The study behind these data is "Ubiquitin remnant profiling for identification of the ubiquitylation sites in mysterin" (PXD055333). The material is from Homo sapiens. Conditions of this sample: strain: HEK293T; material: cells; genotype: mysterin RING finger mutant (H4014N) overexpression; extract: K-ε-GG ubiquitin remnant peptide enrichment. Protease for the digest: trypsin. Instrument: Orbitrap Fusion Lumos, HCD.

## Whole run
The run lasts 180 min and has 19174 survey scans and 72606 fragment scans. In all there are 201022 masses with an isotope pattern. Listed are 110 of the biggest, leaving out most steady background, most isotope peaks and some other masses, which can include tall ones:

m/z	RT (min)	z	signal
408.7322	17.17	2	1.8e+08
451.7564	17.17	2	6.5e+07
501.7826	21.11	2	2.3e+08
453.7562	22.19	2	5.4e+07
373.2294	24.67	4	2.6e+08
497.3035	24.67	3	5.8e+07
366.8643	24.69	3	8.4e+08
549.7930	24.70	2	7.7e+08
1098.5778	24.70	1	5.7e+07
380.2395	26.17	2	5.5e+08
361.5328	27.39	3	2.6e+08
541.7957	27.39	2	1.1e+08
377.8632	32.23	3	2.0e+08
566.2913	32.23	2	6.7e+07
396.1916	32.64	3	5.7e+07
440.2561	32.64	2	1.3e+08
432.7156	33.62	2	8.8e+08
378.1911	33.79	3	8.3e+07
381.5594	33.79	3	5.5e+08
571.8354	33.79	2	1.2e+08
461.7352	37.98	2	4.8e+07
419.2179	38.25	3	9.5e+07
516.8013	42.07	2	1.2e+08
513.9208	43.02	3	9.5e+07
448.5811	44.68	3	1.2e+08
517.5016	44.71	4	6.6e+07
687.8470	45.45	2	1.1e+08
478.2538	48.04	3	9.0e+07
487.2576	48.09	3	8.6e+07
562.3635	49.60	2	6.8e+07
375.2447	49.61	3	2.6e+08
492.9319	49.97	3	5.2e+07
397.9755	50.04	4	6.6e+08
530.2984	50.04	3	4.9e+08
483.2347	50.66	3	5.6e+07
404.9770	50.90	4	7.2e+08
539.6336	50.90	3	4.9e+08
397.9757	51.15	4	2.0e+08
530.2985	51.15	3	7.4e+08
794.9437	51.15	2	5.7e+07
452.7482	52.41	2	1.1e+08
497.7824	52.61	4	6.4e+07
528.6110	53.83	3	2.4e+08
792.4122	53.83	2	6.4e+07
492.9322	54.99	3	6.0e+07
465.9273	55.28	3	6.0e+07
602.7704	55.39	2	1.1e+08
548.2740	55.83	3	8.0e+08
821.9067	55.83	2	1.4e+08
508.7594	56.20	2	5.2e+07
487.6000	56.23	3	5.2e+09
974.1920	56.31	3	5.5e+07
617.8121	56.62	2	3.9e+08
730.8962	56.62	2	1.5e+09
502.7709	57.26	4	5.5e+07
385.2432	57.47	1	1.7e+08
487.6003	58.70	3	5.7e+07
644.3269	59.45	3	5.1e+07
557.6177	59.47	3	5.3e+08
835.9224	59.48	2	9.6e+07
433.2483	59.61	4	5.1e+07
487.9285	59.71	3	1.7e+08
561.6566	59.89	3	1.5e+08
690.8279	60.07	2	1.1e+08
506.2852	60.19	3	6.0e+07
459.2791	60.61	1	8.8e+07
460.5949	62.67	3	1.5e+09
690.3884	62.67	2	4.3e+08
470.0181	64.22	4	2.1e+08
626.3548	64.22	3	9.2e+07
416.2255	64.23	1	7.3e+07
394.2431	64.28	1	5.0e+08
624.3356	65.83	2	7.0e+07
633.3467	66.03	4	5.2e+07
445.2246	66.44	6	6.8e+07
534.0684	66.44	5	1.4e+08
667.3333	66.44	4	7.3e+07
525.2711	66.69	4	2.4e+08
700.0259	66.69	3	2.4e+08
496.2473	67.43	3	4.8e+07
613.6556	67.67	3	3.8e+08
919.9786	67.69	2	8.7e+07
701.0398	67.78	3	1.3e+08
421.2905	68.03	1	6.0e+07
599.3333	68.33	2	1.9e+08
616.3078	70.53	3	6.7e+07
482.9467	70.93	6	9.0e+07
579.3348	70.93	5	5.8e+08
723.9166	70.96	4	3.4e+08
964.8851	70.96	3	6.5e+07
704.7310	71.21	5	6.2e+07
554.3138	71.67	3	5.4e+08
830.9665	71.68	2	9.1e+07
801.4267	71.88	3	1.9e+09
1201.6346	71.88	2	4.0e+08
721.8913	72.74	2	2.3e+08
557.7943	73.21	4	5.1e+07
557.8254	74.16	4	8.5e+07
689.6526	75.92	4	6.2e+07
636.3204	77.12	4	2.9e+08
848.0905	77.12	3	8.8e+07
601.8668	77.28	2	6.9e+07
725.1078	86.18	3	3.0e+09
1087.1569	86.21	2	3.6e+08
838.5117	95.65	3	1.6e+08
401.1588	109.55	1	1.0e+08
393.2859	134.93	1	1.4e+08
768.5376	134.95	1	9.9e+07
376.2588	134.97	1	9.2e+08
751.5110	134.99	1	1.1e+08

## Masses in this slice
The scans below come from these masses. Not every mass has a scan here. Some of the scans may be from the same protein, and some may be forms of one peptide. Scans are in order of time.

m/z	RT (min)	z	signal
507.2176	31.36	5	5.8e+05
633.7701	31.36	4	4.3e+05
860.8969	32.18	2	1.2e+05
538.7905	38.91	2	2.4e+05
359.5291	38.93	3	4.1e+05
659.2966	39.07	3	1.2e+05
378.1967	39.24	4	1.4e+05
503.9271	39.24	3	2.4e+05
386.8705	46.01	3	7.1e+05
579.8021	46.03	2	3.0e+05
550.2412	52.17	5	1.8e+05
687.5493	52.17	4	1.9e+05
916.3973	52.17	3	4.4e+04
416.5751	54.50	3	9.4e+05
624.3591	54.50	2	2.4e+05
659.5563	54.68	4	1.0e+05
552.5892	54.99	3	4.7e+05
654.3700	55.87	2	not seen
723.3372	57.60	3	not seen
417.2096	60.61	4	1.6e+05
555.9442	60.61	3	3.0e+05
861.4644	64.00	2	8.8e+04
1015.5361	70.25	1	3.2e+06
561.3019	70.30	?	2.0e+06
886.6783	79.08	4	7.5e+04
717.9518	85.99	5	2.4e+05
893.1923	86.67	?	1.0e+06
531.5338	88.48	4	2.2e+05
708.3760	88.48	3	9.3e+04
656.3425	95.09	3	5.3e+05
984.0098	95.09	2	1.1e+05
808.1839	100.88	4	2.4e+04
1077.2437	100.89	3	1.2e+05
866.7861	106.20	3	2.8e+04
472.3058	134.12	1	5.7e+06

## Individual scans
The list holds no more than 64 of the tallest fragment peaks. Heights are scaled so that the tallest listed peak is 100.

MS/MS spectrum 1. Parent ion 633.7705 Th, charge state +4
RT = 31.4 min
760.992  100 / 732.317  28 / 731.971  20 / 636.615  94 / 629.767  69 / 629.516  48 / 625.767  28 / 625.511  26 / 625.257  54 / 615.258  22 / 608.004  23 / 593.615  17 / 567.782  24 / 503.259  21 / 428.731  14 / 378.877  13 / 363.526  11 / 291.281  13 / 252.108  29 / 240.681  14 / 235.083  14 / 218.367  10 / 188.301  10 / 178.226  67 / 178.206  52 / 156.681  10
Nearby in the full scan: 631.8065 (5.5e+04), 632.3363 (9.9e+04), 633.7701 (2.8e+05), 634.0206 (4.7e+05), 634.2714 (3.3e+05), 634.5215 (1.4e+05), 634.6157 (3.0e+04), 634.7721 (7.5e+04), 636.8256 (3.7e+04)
Candidates, best first:
1. NHSGNDERDEEDEERESK[GG]SR [90%]
Matched peaks:
- 760.992: y18 3+
- 636.615: y14 3+
- 629.767: precursor-NH3 4+ iso1
- 629.516: precursor-NH3 4+
- 252.108: b2
- 567.782: y8 2+
- 503.259: y7 2+
- 731.971: y17 3+
- 235.083: b2-NH3

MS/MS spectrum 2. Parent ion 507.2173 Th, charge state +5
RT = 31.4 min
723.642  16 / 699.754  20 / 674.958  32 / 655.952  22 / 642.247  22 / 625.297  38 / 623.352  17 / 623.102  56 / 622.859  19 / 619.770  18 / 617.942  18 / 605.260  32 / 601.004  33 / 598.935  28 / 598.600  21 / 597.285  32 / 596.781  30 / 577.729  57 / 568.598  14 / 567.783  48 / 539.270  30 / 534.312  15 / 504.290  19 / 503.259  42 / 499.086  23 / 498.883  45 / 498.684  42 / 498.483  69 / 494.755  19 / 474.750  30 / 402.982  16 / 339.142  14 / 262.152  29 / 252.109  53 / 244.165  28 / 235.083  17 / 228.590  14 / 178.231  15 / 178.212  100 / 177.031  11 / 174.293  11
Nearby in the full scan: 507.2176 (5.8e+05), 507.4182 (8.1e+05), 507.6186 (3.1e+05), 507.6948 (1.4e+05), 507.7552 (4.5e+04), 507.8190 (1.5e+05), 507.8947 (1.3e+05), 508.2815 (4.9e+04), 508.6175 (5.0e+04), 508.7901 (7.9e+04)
The same neutral mass as scan 1, in a different charge state and at about the same time. Recurring here: that scan's b2, y7 2+ and y8 2+.
Candidates, best first:
1. NHSGNDERDEEDEERESK[GG]SR [90%]
Matched peaks:
- 577.729: b10 2+
- 252.109: b2
- 567.783: y8 2+
- 503.259: y7 2+
- 625.297: y9 2+
- 674.958: y15 3+
- 262.152: y2
- 642.247: b11 2+
- 504.290: y3
- 235.083: b2-NH3
- 339.142: b3

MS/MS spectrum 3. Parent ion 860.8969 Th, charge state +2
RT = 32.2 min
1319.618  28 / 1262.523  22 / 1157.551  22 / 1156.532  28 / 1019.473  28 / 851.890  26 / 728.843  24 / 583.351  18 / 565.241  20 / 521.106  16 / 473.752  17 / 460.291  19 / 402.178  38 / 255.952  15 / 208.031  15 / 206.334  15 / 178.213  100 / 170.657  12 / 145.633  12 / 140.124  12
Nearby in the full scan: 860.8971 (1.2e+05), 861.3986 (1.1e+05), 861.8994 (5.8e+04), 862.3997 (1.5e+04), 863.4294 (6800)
Candidates, best first:
1. TYHYHC[Carbamidomethyl]GVQDK[GG]AK [75%]
2. TYHYHC[Carbamidomethyl]GVQDKAK[GG] [10%]
Too few site-determining ions to place the modification firmly.
Matched peaks for the first candidate:
- 402.178: b3
- 1319.618: y10
- 851.890: precursor-H2O 2+
- 728.843: y11 2+
- 565.241: b4
- 460.291: y3

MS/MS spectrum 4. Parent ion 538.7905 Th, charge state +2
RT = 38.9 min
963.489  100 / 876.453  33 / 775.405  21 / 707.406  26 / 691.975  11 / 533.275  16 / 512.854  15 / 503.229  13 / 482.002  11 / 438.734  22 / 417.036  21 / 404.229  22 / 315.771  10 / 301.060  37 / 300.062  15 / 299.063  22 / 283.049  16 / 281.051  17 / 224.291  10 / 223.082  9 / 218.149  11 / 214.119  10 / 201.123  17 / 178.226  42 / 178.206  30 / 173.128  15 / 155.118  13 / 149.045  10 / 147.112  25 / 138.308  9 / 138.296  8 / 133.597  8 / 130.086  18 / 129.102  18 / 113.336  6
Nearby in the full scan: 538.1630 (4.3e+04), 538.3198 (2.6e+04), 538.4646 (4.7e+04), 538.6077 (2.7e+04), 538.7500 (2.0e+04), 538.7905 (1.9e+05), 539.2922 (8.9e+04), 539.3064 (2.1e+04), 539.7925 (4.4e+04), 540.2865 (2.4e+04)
Candidates, best first:
1. ISTK[GG]EWAK [99%]
Matched peaks:
- 963.489: y7
- 876.453: y6
- 147.112: y1
- 404.229: y3
- 438.734: y6 2+
- 775.405: y5
- 130.086: y1-NH3
- 129.102: y1-H2O
- 201.123: b2
- 533.275: y4
- 173.128: a2
- 218.149: y2

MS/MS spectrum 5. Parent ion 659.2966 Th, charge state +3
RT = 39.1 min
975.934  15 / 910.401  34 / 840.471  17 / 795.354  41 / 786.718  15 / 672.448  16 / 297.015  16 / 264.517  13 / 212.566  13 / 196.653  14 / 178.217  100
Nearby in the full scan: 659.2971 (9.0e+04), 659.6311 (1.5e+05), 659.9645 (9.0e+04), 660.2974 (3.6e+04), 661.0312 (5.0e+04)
Candidates, best first:
1. GVTEC[Carbamidomethyl]YEC[Carbamidomethyl]HPK[GG]PTQR [60%]
2. other [40%]
Matched peaks:
- 795.354: y11 2+
- 910.401: y13 2+
- 840.471: y6

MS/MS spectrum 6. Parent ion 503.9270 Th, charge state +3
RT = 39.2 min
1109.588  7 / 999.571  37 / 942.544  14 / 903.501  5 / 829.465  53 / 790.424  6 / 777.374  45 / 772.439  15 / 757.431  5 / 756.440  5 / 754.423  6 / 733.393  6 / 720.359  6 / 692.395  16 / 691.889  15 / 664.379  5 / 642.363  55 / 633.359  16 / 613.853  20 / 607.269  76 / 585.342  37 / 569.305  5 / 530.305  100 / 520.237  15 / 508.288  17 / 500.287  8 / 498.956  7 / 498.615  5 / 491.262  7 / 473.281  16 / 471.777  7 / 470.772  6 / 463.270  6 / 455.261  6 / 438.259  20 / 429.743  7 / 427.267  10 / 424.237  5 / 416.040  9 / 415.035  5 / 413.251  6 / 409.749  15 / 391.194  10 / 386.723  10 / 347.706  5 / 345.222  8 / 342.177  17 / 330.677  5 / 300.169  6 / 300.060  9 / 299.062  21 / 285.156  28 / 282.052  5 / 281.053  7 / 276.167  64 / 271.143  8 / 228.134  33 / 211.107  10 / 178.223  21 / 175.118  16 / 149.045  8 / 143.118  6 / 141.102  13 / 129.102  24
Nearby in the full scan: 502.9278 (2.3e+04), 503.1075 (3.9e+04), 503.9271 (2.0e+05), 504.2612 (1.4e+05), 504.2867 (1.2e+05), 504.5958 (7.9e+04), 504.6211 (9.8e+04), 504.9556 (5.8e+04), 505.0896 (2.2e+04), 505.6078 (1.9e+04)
Candidates, best first:
1. KTNFK[GG]GLSEDTR [99%]
Matched peaks:
- 607.269: y5
- 276.167: y2
- 777.374: y7
- 175.118: y1
- 520.237: y4
- 391.194: y3
- 500.287: internal-K[GG]GLS
- 491.262: b4
- 463.270: a4
- 413.251: internal-K[GG]GL
- 733.393: b5
- 720.359: y6
- 790.424: b6
- 903.501: b7

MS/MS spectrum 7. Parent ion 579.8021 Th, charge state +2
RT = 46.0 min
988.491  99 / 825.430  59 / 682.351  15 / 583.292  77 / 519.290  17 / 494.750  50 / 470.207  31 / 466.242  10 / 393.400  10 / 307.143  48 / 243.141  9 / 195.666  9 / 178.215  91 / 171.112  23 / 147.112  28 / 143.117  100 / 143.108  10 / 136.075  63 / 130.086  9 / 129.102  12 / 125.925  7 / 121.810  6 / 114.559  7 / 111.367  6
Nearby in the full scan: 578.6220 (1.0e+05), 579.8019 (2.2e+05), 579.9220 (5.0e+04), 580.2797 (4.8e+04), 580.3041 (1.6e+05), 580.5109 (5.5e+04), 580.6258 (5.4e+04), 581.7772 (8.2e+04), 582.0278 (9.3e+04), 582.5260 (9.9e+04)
Candidates, best first:
1. GIYK[GG]LYC[Carbamidomethyl]K [99%]
Matched peaks:
- 143.117: a2
- 988.491: y6
- 583.292: y4
- 136.075: Imm-Y
- 825.430: y5
- 494.750: y6 2+
- 307.143: y2
- 470.207: y3
- 147.112: y1
- 171.112: b2
- 519.290: internal-IYK[GG]
- 682.351: internal-YK[GG]LY
- 129.102: y1-H2O
- 130.086: y1-NH3

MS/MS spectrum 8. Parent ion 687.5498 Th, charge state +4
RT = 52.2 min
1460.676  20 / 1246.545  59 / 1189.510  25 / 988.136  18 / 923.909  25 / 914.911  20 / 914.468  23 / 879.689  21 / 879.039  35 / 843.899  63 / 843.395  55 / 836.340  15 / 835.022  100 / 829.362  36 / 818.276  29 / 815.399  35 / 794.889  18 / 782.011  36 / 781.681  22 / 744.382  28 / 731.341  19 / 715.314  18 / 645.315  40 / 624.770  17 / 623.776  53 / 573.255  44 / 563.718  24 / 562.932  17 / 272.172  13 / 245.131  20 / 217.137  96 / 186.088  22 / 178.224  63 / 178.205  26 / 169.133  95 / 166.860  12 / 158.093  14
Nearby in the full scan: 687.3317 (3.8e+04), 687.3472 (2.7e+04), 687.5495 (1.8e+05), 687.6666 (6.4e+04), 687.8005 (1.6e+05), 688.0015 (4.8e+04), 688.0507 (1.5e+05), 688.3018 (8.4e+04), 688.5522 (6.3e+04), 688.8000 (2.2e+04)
Candidates, best first:
1. LMC[Carbamidomethyl]SLC[Carbamidomethyl]HC[Carbamidomethyl]PGATIGC[Carbamidomethyl]DVK[GG]TC[Carbamidomethyl]HR [90%]
Matched peaks:
- 835.022: y20 3+
- 217.137: a2
- 843.899: y14 2+ iso1
- 1246.545: y9
- 843.395: y14 2+
- 623.776: y9 2+
- 573.255: y4
- 782.011: y19 3+ iso1
- 815.399: y5
- 1189.510: y8
- 914.468: y6
- 781.681: y19 3+
- 914.911: y15-NH3 2+
- 245.131: b2
- 1460.676: y11
- 158.093: y1-NH3

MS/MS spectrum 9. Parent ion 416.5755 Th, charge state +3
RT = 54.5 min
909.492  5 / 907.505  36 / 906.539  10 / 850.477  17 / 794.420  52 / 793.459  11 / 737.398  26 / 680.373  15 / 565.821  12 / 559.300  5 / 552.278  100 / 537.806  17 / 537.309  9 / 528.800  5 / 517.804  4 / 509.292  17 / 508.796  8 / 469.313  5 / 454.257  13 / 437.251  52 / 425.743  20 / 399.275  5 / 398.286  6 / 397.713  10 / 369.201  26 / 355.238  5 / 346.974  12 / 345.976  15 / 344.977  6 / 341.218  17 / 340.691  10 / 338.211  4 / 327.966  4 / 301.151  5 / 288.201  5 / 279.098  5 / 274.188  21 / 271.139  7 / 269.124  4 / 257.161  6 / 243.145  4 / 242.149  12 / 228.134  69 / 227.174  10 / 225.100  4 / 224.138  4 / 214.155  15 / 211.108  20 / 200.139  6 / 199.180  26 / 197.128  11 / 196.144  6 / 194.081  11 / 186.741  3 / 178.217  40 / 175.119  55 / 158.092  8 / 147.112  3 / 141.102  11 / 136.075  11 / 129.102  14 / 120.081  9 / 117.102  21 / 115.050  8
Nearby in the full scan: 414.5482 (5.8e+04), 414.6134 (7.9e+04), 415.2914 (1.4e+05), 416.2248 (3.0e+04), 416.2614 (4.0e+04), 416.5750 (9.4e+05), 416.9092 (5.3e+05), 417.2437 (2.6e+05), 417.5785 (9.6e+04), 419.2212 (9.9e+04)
Candidates, best first:
1. VQILK[GG]DYVR [99%]
Matched peaks:
- 552.278: y4
- 228.134: b2
- 175.119: y1
- 437.251: y3
- 794.420: y5
- 907.505: y6
- 199.180: internal-IL-CO
- 274.188: y2
- 211.108: b2-NH3
- 341.218: b3
- 214.155: internal-QI-CO
- 454.257: y6 2+
- 565.821: y8-H2O 2+
- 242.149: internal-QI
- 136.075: Imm-Y
- 793.459: b6-H2O
- 227.174: internal-IL
- 397.713: y5 2+
- 537.309: b8 2+
- 158.092: y1-NH3
- 200.139: a2
- 257.161: y2-NH3
- 279.098: internal-DY
- 528.800: b8-NH3 2+
- 469.313: internal-ILK[GG]

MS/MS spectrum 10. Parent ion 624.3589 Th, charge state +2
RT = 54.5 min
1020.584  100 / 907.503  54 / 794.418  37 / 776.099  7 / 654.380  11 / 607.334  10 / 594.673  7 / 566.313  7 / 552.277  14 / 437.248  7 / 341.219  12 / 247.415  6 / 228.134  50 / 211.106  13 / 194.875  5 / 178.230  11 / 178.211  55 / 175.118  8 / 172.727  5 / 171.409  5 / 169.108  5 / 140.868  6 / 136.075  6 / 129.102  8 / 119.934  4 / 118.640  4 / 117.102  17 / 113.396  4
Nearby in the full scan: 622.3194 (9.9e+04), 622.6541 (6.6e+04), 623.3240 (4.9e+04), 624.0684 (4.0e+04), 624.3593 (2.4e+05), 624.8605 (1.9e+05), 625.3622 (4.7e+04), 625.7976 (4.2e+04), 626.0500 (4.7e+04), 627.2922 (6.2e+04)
The same neutral mass as scan 9, in a different charge state and at about the same time. The peaks in common include scan 9's b2, b3, y1, y3, y4, y5 and y6.
Candidates, best first:
1. VQILK[GG]DYVR [99%]
Matched peaks:
- 1020.584: y7
- 907.503: y6
- 228.134: b2
- 794.418: y5
- 552.277: y4
- 211.106: b2-NH3
- 341.219: b3
- 175.118: y1
- 566.313: y8-NH3 2+
- 437.248: y3
- 136.075: Imm-Y

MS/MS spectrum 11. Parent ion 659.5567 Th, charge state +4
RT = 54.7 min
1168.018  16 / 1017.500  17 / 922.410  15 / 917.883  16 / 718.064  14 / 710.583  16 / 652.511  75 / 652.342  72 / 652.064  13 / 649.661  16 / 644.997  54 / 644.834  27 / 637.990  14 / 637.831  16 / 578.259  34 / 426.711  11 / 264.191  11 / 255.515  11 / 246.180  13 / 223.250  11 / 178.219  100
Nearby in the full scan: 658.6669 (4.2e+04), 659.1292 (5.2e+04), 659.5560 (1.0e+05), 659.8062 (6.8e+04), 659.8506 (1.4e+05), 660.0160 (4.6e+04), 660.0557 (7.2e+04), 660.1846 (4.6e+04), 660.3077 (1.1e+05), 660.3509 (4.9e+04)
Candidates, best first:
1. RGTK[GG]LMC[Carbamidomethyl]SLC[Carbamidomethyl]HC[Carbamidomethyl]PGATIGC[Carbamidomethyl]DVK [60%]
2. other [40%]
Matched peaks:
- 578.259: y5
- 1017.500: y10
- 917.883: y16 2+
- 922.410: b15 2+
- 246.180: y2

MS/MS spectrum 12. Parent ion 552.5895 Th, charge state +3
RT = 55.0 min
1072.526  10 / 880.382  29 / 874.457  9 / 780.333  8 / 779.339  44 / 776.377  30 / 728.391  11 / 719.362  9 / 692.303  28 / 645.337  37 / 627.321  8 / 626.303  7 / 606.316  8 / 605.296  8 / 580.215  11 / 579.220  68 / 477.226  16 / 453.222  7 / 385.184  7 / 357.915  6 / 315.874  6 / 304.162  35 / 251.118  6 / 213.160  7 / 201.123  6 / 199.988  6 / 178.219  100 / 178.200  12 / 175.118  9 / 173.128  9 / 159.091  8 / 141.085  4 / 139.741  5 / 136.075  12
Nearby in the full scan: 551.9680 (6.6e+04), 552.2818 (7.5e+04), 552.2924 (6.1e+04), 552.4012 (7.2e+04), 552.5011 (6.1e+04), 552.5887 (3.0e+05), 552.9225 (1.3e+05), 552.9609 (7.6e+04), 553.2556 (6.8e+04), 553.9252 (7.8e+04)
Candidates, best first:
1. K[GG]PASFMTSIC[Carbamidomethyl]DER [99%]
Matched peaks:
- 579.220: y4
- 779.339: y6
- 645.337: b5
- 304.162: y2
- 776.377: b6
- 880.382: y7
- 692.303: y5
- 173.128: internal-SI-CO
- 175.118: y1
- 627.321: b5-H2O
- 201.123: internal-SI

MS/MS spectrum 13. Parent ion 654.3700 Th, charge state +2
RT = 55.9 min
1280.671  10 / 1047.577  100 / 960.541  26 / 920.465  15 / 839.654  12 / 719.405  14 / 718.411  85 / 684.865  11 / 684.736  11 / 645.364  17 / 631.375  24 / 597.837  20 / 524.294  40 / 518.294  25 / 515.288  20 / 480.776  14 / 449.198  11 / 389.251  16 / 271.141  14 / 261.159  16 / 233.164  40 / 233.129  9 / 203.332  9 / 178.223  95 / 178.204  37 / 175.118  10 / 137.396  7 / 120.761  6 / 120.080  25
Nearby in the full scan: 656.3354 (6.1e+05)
Candidates, best first:
1. LFSK[GG]SIETLR [99%]
Matched peaks:
- 1047.577: y8
- 718.411: y6
- 233.164: a2
- 524.294: y8 2+
- 960.541: y7
- 518.294: y4
- 120.080: Imm-F
- 631.375: y5
- 515.288: y8-H2O 2+
- 645.364: precursor-H2O 2+
- 261.159: b2
- 389.251: y3
- 480.776: y7 2+
- 175.118: y1

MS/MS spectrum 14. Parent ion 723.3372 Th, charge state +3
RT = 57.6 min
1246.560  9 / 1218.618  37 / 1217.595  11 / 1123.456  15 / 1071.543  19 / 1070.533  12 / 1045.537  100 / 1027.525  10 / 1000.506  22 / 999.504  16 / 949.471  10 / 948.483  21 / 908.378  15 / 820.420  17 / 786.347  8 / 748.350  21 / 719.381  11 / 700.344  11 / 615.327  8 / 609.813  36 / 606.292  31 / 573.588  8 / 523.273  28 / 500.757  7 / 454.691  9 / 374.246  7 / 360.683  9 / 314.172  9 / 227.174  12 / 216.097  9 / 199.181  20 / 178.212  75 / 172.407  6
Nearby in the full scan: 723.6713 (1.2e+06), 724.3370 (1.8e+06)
Candidates, best first:
1. MK[GG]C[Carbamidomethyl]TLC[Carbamidomethyl]SQPGATIGC[Carbamidomethyl]EIK [90%]
Matched peaks:
- 1045.537: y10
- 606.292: y5
- 523.273: y10 2+
- 748.350: b5
- 948.483: y9
- 820.420: y7
- 1123.456: b8
- 908.378: b6
- 719.381: y6
- 1027.525: y10-H2O
- 454.691: b6 2+
- 216.097: internal-SQ

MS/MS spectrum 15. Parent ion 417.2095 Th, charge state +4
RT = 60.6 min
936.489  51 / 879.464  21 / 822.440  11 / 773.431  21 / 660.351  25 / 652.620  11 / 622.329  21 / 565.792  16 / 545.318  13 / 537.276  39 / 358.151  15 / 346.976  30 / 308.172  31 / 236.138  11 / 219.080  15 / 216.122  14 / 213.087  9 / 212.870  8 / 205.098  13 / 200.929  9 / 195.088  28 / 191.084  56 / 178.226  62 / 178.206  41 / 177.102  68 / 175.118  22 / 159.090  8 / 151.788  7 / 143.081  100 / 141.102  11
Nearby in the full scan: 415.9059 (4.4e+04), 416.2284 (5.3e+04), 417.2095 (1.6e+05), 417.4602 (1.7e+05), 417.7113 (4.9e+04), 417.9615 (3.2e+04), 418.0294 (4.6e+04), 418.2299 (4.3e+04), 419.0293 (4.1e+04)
Candidates, best first:
1. SMGFIGHYLDQK[GG]R [99%]
Matched peaks:
- 191.084: a2
- 936.489: y6
- 537.276: y7 2+
- 308.172: internal-IGH
- 660.351: y4
- 175.118: y1
- 773.431: y5
- 622.329: y9 2+
- 565.792: y8 2+
- 358.151: internal-GHY
- 219.080: b2
- 545.318: y3

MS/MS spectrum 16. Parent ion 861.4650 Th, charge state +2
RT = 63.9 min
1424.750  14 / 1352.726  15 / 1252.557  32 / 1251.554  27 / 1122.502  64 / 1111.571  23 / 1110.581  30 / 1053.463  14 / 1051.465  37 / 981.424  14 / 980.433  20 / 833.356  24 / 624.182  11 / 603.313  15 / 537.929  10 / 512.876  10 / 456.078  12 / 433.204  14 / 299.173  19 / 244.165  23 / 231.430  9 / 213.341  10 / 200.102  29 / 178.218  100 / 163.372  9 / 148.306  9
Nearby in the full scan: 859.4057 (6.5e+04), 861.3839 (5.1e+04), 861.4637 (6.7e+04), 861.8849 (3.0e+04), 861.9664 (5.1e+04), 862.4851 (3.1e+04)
Candidates, best first:
1. AQVAK[GG]ESVLQFYPK [90%]
Matched peaks:
- 1110.581: y9
- 200.102: b2
- 244.165: y2
- 299.173: b3
- 1352.726: y10

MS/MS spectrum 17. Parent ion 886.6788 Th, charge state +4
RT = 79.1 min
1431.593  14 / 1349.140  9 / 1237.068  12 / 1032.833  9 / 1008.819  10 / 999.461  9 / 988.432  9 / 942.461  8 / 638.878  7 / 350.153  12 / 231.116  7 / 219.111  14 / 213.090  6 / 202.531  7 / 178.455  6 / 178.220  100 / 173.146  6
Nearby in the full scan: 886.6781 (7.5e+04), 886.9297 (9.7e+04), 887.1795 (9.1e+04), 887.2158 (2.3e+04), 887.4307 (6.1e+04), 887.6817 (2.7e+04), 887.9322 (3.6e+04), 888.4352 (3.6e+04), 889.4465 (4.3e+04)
Candidates, best first:
1. FAMVAPDVQIEDGK[GG]GTILISSEEGETEANNHK [60%]
2. other [40%]
Matched peaks:
- 1431.593: y13
- 219.111: b2
- 350.153: b3
- 1008.819: y27 3+
- 999.461: y9

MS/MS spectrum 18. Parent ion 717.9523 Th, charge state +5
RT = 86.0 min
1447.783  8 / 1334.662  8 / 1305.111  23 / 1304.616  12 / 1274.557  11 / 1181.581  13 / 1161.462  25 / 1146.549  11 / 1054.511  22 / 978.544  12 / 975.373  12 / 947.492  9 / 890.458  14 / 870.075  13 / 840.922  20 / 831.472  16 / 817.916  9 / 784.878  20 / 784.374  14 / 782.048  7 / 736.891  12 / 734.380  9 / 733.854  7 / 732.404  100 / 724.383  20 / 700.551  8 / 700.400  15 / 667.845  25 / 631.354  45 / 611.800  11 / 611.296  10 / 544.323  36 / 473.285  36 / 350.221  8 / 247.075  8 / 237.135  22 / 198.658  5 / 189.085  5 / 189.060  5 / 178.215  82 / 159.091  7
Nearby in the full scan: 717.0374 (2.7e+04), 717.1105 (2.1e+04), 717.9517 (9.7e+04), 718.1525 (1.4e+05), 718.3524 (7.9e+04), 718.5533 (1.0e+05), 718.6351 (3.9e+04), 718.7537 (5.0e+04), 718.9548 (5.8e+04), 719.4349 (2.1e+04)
Candidates, best first:
1. VHLAEK[GG]GDGAELIWDKDDPSAMDFVTSAANLR [90%]
Matched peaks:
- 732.404: y7
- 631.354: y6
- 544.323: y5
- 473.285: y4
- 667.845: b12 2+
- 1305.111: b23 2+ iso1
- 237.135: b2
- 724.383: b13 2+
- 831.472: y8
- 1181.581: b21 2+
- 870.075: b23 3+
- 1304.616: b23 2+
- 978.544: y9
- 611.800: b11 2+ iso1
- 611.296: b11 2+
- 247.075: internal-MD
- 350.221: b3
- 159.091: Imm-W

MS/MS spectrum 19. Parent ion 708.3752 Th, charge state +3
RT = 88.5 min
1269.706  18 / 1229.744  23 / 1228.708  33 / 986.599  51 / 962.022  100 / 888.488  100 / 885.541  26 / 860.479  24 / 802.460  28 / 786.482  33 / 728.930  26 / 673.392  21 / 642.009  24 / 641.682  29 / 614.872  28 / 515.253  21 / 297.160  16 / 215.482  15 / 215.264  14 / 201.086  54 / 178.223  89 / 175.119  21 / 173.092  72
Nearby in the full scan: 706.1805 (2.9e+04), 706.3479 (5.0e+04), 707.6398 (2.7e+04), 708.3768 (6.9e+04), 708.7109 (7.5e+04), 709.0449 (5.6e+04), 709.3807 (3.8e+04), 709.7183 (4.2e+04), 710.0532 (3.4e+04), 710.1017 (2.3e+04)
Candidates, best first:
1. AEFGDFDIK[GG]TVLQEIKR [99%]
Matched peaks:
- 962.022: y15 2+
- 888.488: y14 2+
- 173.092: a2
- 201.086: b2
- 986.599: y8
- 786.482: y6
- 641.682: y15 3+
- 802.460: y12 2+
- 614.872: y9 2+
- 728.930: y11 2+
- 885.541: y7
- 673.392: y5
- 175.119: y1

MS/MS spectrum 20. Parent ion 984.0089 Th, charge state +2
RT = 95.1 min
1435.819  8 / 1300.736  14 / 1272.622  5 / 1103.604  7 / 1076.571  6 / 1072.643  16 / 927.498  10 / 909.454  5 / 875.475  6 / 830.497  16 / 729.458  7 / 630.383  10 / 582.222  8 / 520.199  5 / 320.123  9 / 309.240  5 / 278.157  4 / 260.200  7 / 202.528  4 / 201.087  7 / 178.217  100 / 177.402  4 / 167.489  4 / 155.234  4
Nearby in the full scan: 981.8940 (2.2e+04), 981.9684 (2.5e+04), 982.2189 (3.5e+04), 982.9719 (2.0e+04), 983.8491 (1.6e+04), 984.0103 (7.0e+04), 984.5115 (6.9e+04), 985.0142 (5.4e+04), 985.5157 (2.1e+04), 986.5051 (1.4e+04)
Against scan 19, the neutral mass is about 156.10 Da lighter. Recurring here: scan 19's b2. Moved by the same mass: scan 19's y6 to 630.383 (y5 here), y7 to 729.458 (y6 here), y8 to 830.497 (y7 here).
Candidates, best first:
1. AEFGDFDIK[GG]TVLQEIK [99%]
Matched peaks:
- 1072.643: y8
- 830.497: y7
- 1300.736: y10
- 630.383: y5
- 320.123: internal-FGD
- 729.458: y6
- 201.087: b2
- 260.200: y2
- 520.199: b5

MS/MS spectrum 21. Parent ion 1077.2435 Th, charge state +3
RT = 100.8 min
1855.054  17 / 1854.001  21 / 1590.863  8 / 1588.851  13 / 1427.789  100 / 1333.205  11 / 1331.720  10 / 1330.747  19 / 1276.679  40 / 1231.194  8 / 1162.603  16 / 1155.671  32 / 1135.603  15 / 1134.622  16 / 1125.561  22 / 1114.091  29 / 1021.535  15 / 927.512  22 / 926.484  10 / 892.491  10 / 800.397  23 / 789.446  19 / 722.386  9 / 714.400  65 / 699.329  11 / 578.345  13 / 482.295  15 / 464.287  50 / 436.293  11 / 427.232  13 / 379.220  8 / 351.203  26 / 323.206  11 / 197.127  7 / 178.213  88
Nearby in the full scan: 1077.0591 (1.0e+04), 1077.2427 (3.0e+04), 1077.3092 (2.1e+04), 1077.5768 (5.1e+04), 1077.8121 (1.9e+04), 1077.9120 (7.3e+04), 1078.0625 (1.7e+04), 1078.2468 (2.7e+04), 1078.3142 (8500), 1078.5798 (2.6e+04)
Candidates, best first:
1. [Acetyl]-ATPGPVIPEVPFEPSK[GG]PPVIEGLSPTVYR [90%]
Matched peaks:
- 1427.789: y13
- 714.400: y13 2+
- 464.287: internal-PGPVI
- 1276.679: y22 2+
- 1114.091: y19 2+
- 351.203: internal-PGPV
- 800.397: internal-PFEPSK[GG]
- 927.512: y16 2+
- 1854.001: y16
- 1330.747: y12
- 1134.622: y10
- 1021.535: y9
- 427.232: internal-PSK[GG]
- 1333.205: y23 2+
- 892.491: y8
- 722.386: y6

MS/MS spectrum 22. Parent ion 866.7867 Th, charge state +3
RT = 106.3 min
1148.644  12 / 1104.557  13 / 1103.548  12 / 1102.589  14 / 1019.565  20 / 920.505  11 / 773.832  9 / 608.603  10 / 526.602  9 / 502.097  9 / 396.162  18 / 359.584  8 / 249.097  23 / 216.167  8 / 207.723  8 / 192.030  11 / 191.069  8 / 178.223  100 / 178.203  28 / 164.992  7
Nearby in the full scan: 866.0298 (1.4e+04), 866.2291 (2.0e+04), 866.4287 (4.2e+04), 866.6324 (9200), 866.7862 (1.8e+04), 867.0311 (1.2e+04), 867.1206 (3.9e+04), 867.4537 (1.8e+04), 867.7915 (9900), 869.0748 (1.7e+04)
Candidates, best first:
1. [Gln->pyro-Glu]-QHFPATPLLDYALEVEK[GG]ITTSK [60%]
2. other [40%]
Matched peaks:
- 249.097: b2
- 1019.565: y8
- 396.162: b3
- 1104.557: b10 iso1
- 1103.548: b10
- 920.505: y7

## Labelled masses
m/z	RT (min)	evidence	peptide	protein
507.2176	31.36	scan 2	NHSGNDERDEEDEERESK[GG]SR	PHF6
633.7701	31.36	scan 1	NHSGNDERDEEDEERESK[GG]SR	PHF6
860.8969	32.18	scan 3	TYHYHC[Carbamidomethyl]GVQDK[GG]AK (site uncertain)	PHF6
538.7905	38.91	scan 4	ISTK[GG]EWAK	UBA2
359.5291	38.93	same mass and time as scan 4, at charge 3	ISTK[GG]EWAK	UBA2
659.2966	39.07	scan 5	GVTEC[Carbamidomethyl]YEC[Carbamidomethyl]HPK[GG]PTQR (uncertain)	UBA2, if the peptide is right
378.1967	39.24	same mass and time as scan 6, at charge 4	KTNFK[GG]GLSEDTR	PHF6
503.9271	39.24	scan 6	KTNFK[GG]GLSEDTR	PHF6
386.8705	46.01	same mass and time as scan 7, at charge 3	GIYK[GG]LYC[Carbamidomethyl]K	PHF6
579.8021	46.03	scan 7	GIYK[GG]LYC[Carbamidomethyl]K	PHF6
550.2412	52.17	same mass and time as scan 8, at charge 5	LMC[Carbamidomethyl]SLC[Carbamidomethyl]HC[Carbamidomethyl]PGATIGC[Carbamidomethyl]DVK[GG]TC[Carbamidomethyl]HR	PHF6
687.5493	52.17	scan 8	LMC[Carbamidomethyl]SLC[Carbamidomethyl]HC[Carbamidomethyl]PGATIGC[Carbamidomethyl]DVK[GG]TC[Carbamidomethyl]HR	PHF6
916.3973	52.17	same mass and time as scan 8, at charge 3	LMC[Carbamidomethyl]SLC[Carbamidomethyl]HC[Carbamidomethyl]PGATIGC[Carbamidomethyl]DVK[GG]TC[Carbamidomethyl]HR	PHF6
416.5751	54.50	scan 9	VQILK[GG]DYVR	ACLY
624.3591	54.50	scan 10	VQILK[GG]DYVR	ACLY
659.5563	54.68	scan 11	RGTK[GG]LMC[Carbamidomethyl]SLC[Carbamidomethyl]HC[Carbamidomethyl]PGATIGC[Carbamidomethyl]DVK (uncertain)	PHF6, if the peptide is right
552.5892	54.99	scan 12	K[GG]PASFMTSIC[Carbamidomethyl]DER	ACLY
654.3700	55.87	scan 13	LFSK[GG]SIETLR	UBA2
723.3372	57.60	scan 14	MK[GG]C[Carbamidomethyl]TLC[Carbamidomethyl]SQPGATIGC[Carbamidomethyl]EIK	PHF6
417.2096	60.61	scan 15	SMGFIGHYLDQK[GG]R	ACLY
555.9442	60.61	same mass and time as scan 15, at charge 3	SMGFIGHYLDQK[GG]R	ACLY
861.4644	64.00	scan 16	AQVAK[GG]ESVLQFYPK	UBA2
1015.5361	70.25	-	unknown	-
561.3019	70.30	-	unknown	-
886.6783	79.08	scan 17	FAMVAPDVQIEDGK[GG]GTILISSEEGETEANNHK (uncertain)	UBA2, if the peptide is right
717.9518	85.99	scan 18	VHLAEK[GG]GDGAELIWDKDDPSAMDFVTSAANLR	UBA2
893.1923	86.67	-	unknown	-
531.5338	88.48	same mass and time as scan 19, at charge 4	AEFGDFDIK[GG]TVLQEIKR	PHF6
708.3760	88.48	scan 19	AEFGDFDIK[GG]TVLQEIKR	PHF6
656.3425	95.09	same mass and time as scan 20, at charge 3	AEFGDFDIK[GG]TVLQEIK	PHF6
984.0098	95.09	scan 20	AEFGDFDIK[GG]TVLQEIK	PHF6
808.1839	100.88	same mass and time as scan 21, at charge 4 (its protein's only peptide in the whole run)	[Acetyl]-ATPGPVIPEVPFEPSK[GG]PPVIEGLSPTVYR	HIGD2A (rests on one peptide)
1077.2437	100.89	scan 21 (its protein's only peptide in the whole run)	[Acetyl]-ATPGPVIPEVPFEPSK[GG]PPVIEGLSPTVYR	HIGD2A (rests on one peptide)
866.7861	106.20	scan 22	[Gln->pyro-Glu]-QHFPATPLLDYALEVEK[GG]ITTSK (uncertain)	ACLY, if the peptide is right
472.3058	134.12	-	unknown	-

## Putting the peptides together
- Scans 1, 2, 3, 6, 7, 8, 14, 19 and 20: 8 peptides of PHD finger protein 6 (PHF6, Q8IWS0). These scans cover residues 80-101, 169-180, 258-274, 278-295, 300-312 and 320-347 of its 365 residues. Scan 11 may belong here too.
- Scans 4, 13, 16 and 18: 4 peptides of SUMO-activating enzyme subunit 2 (UBA2, Q9UBT2). These scans cover residues 73-86, 238-245 and 321-362 of its 640 residues. Scans 5 and 17 may belong here too.
- Scans 9, 10, 12 and 15: 3 peptides of ATP-citrate synthase (ACLY, P53396). These scans cover residues 836-848, 987-995 and 1066-1078 of its 1101 residues. Scan 22 may belong here too.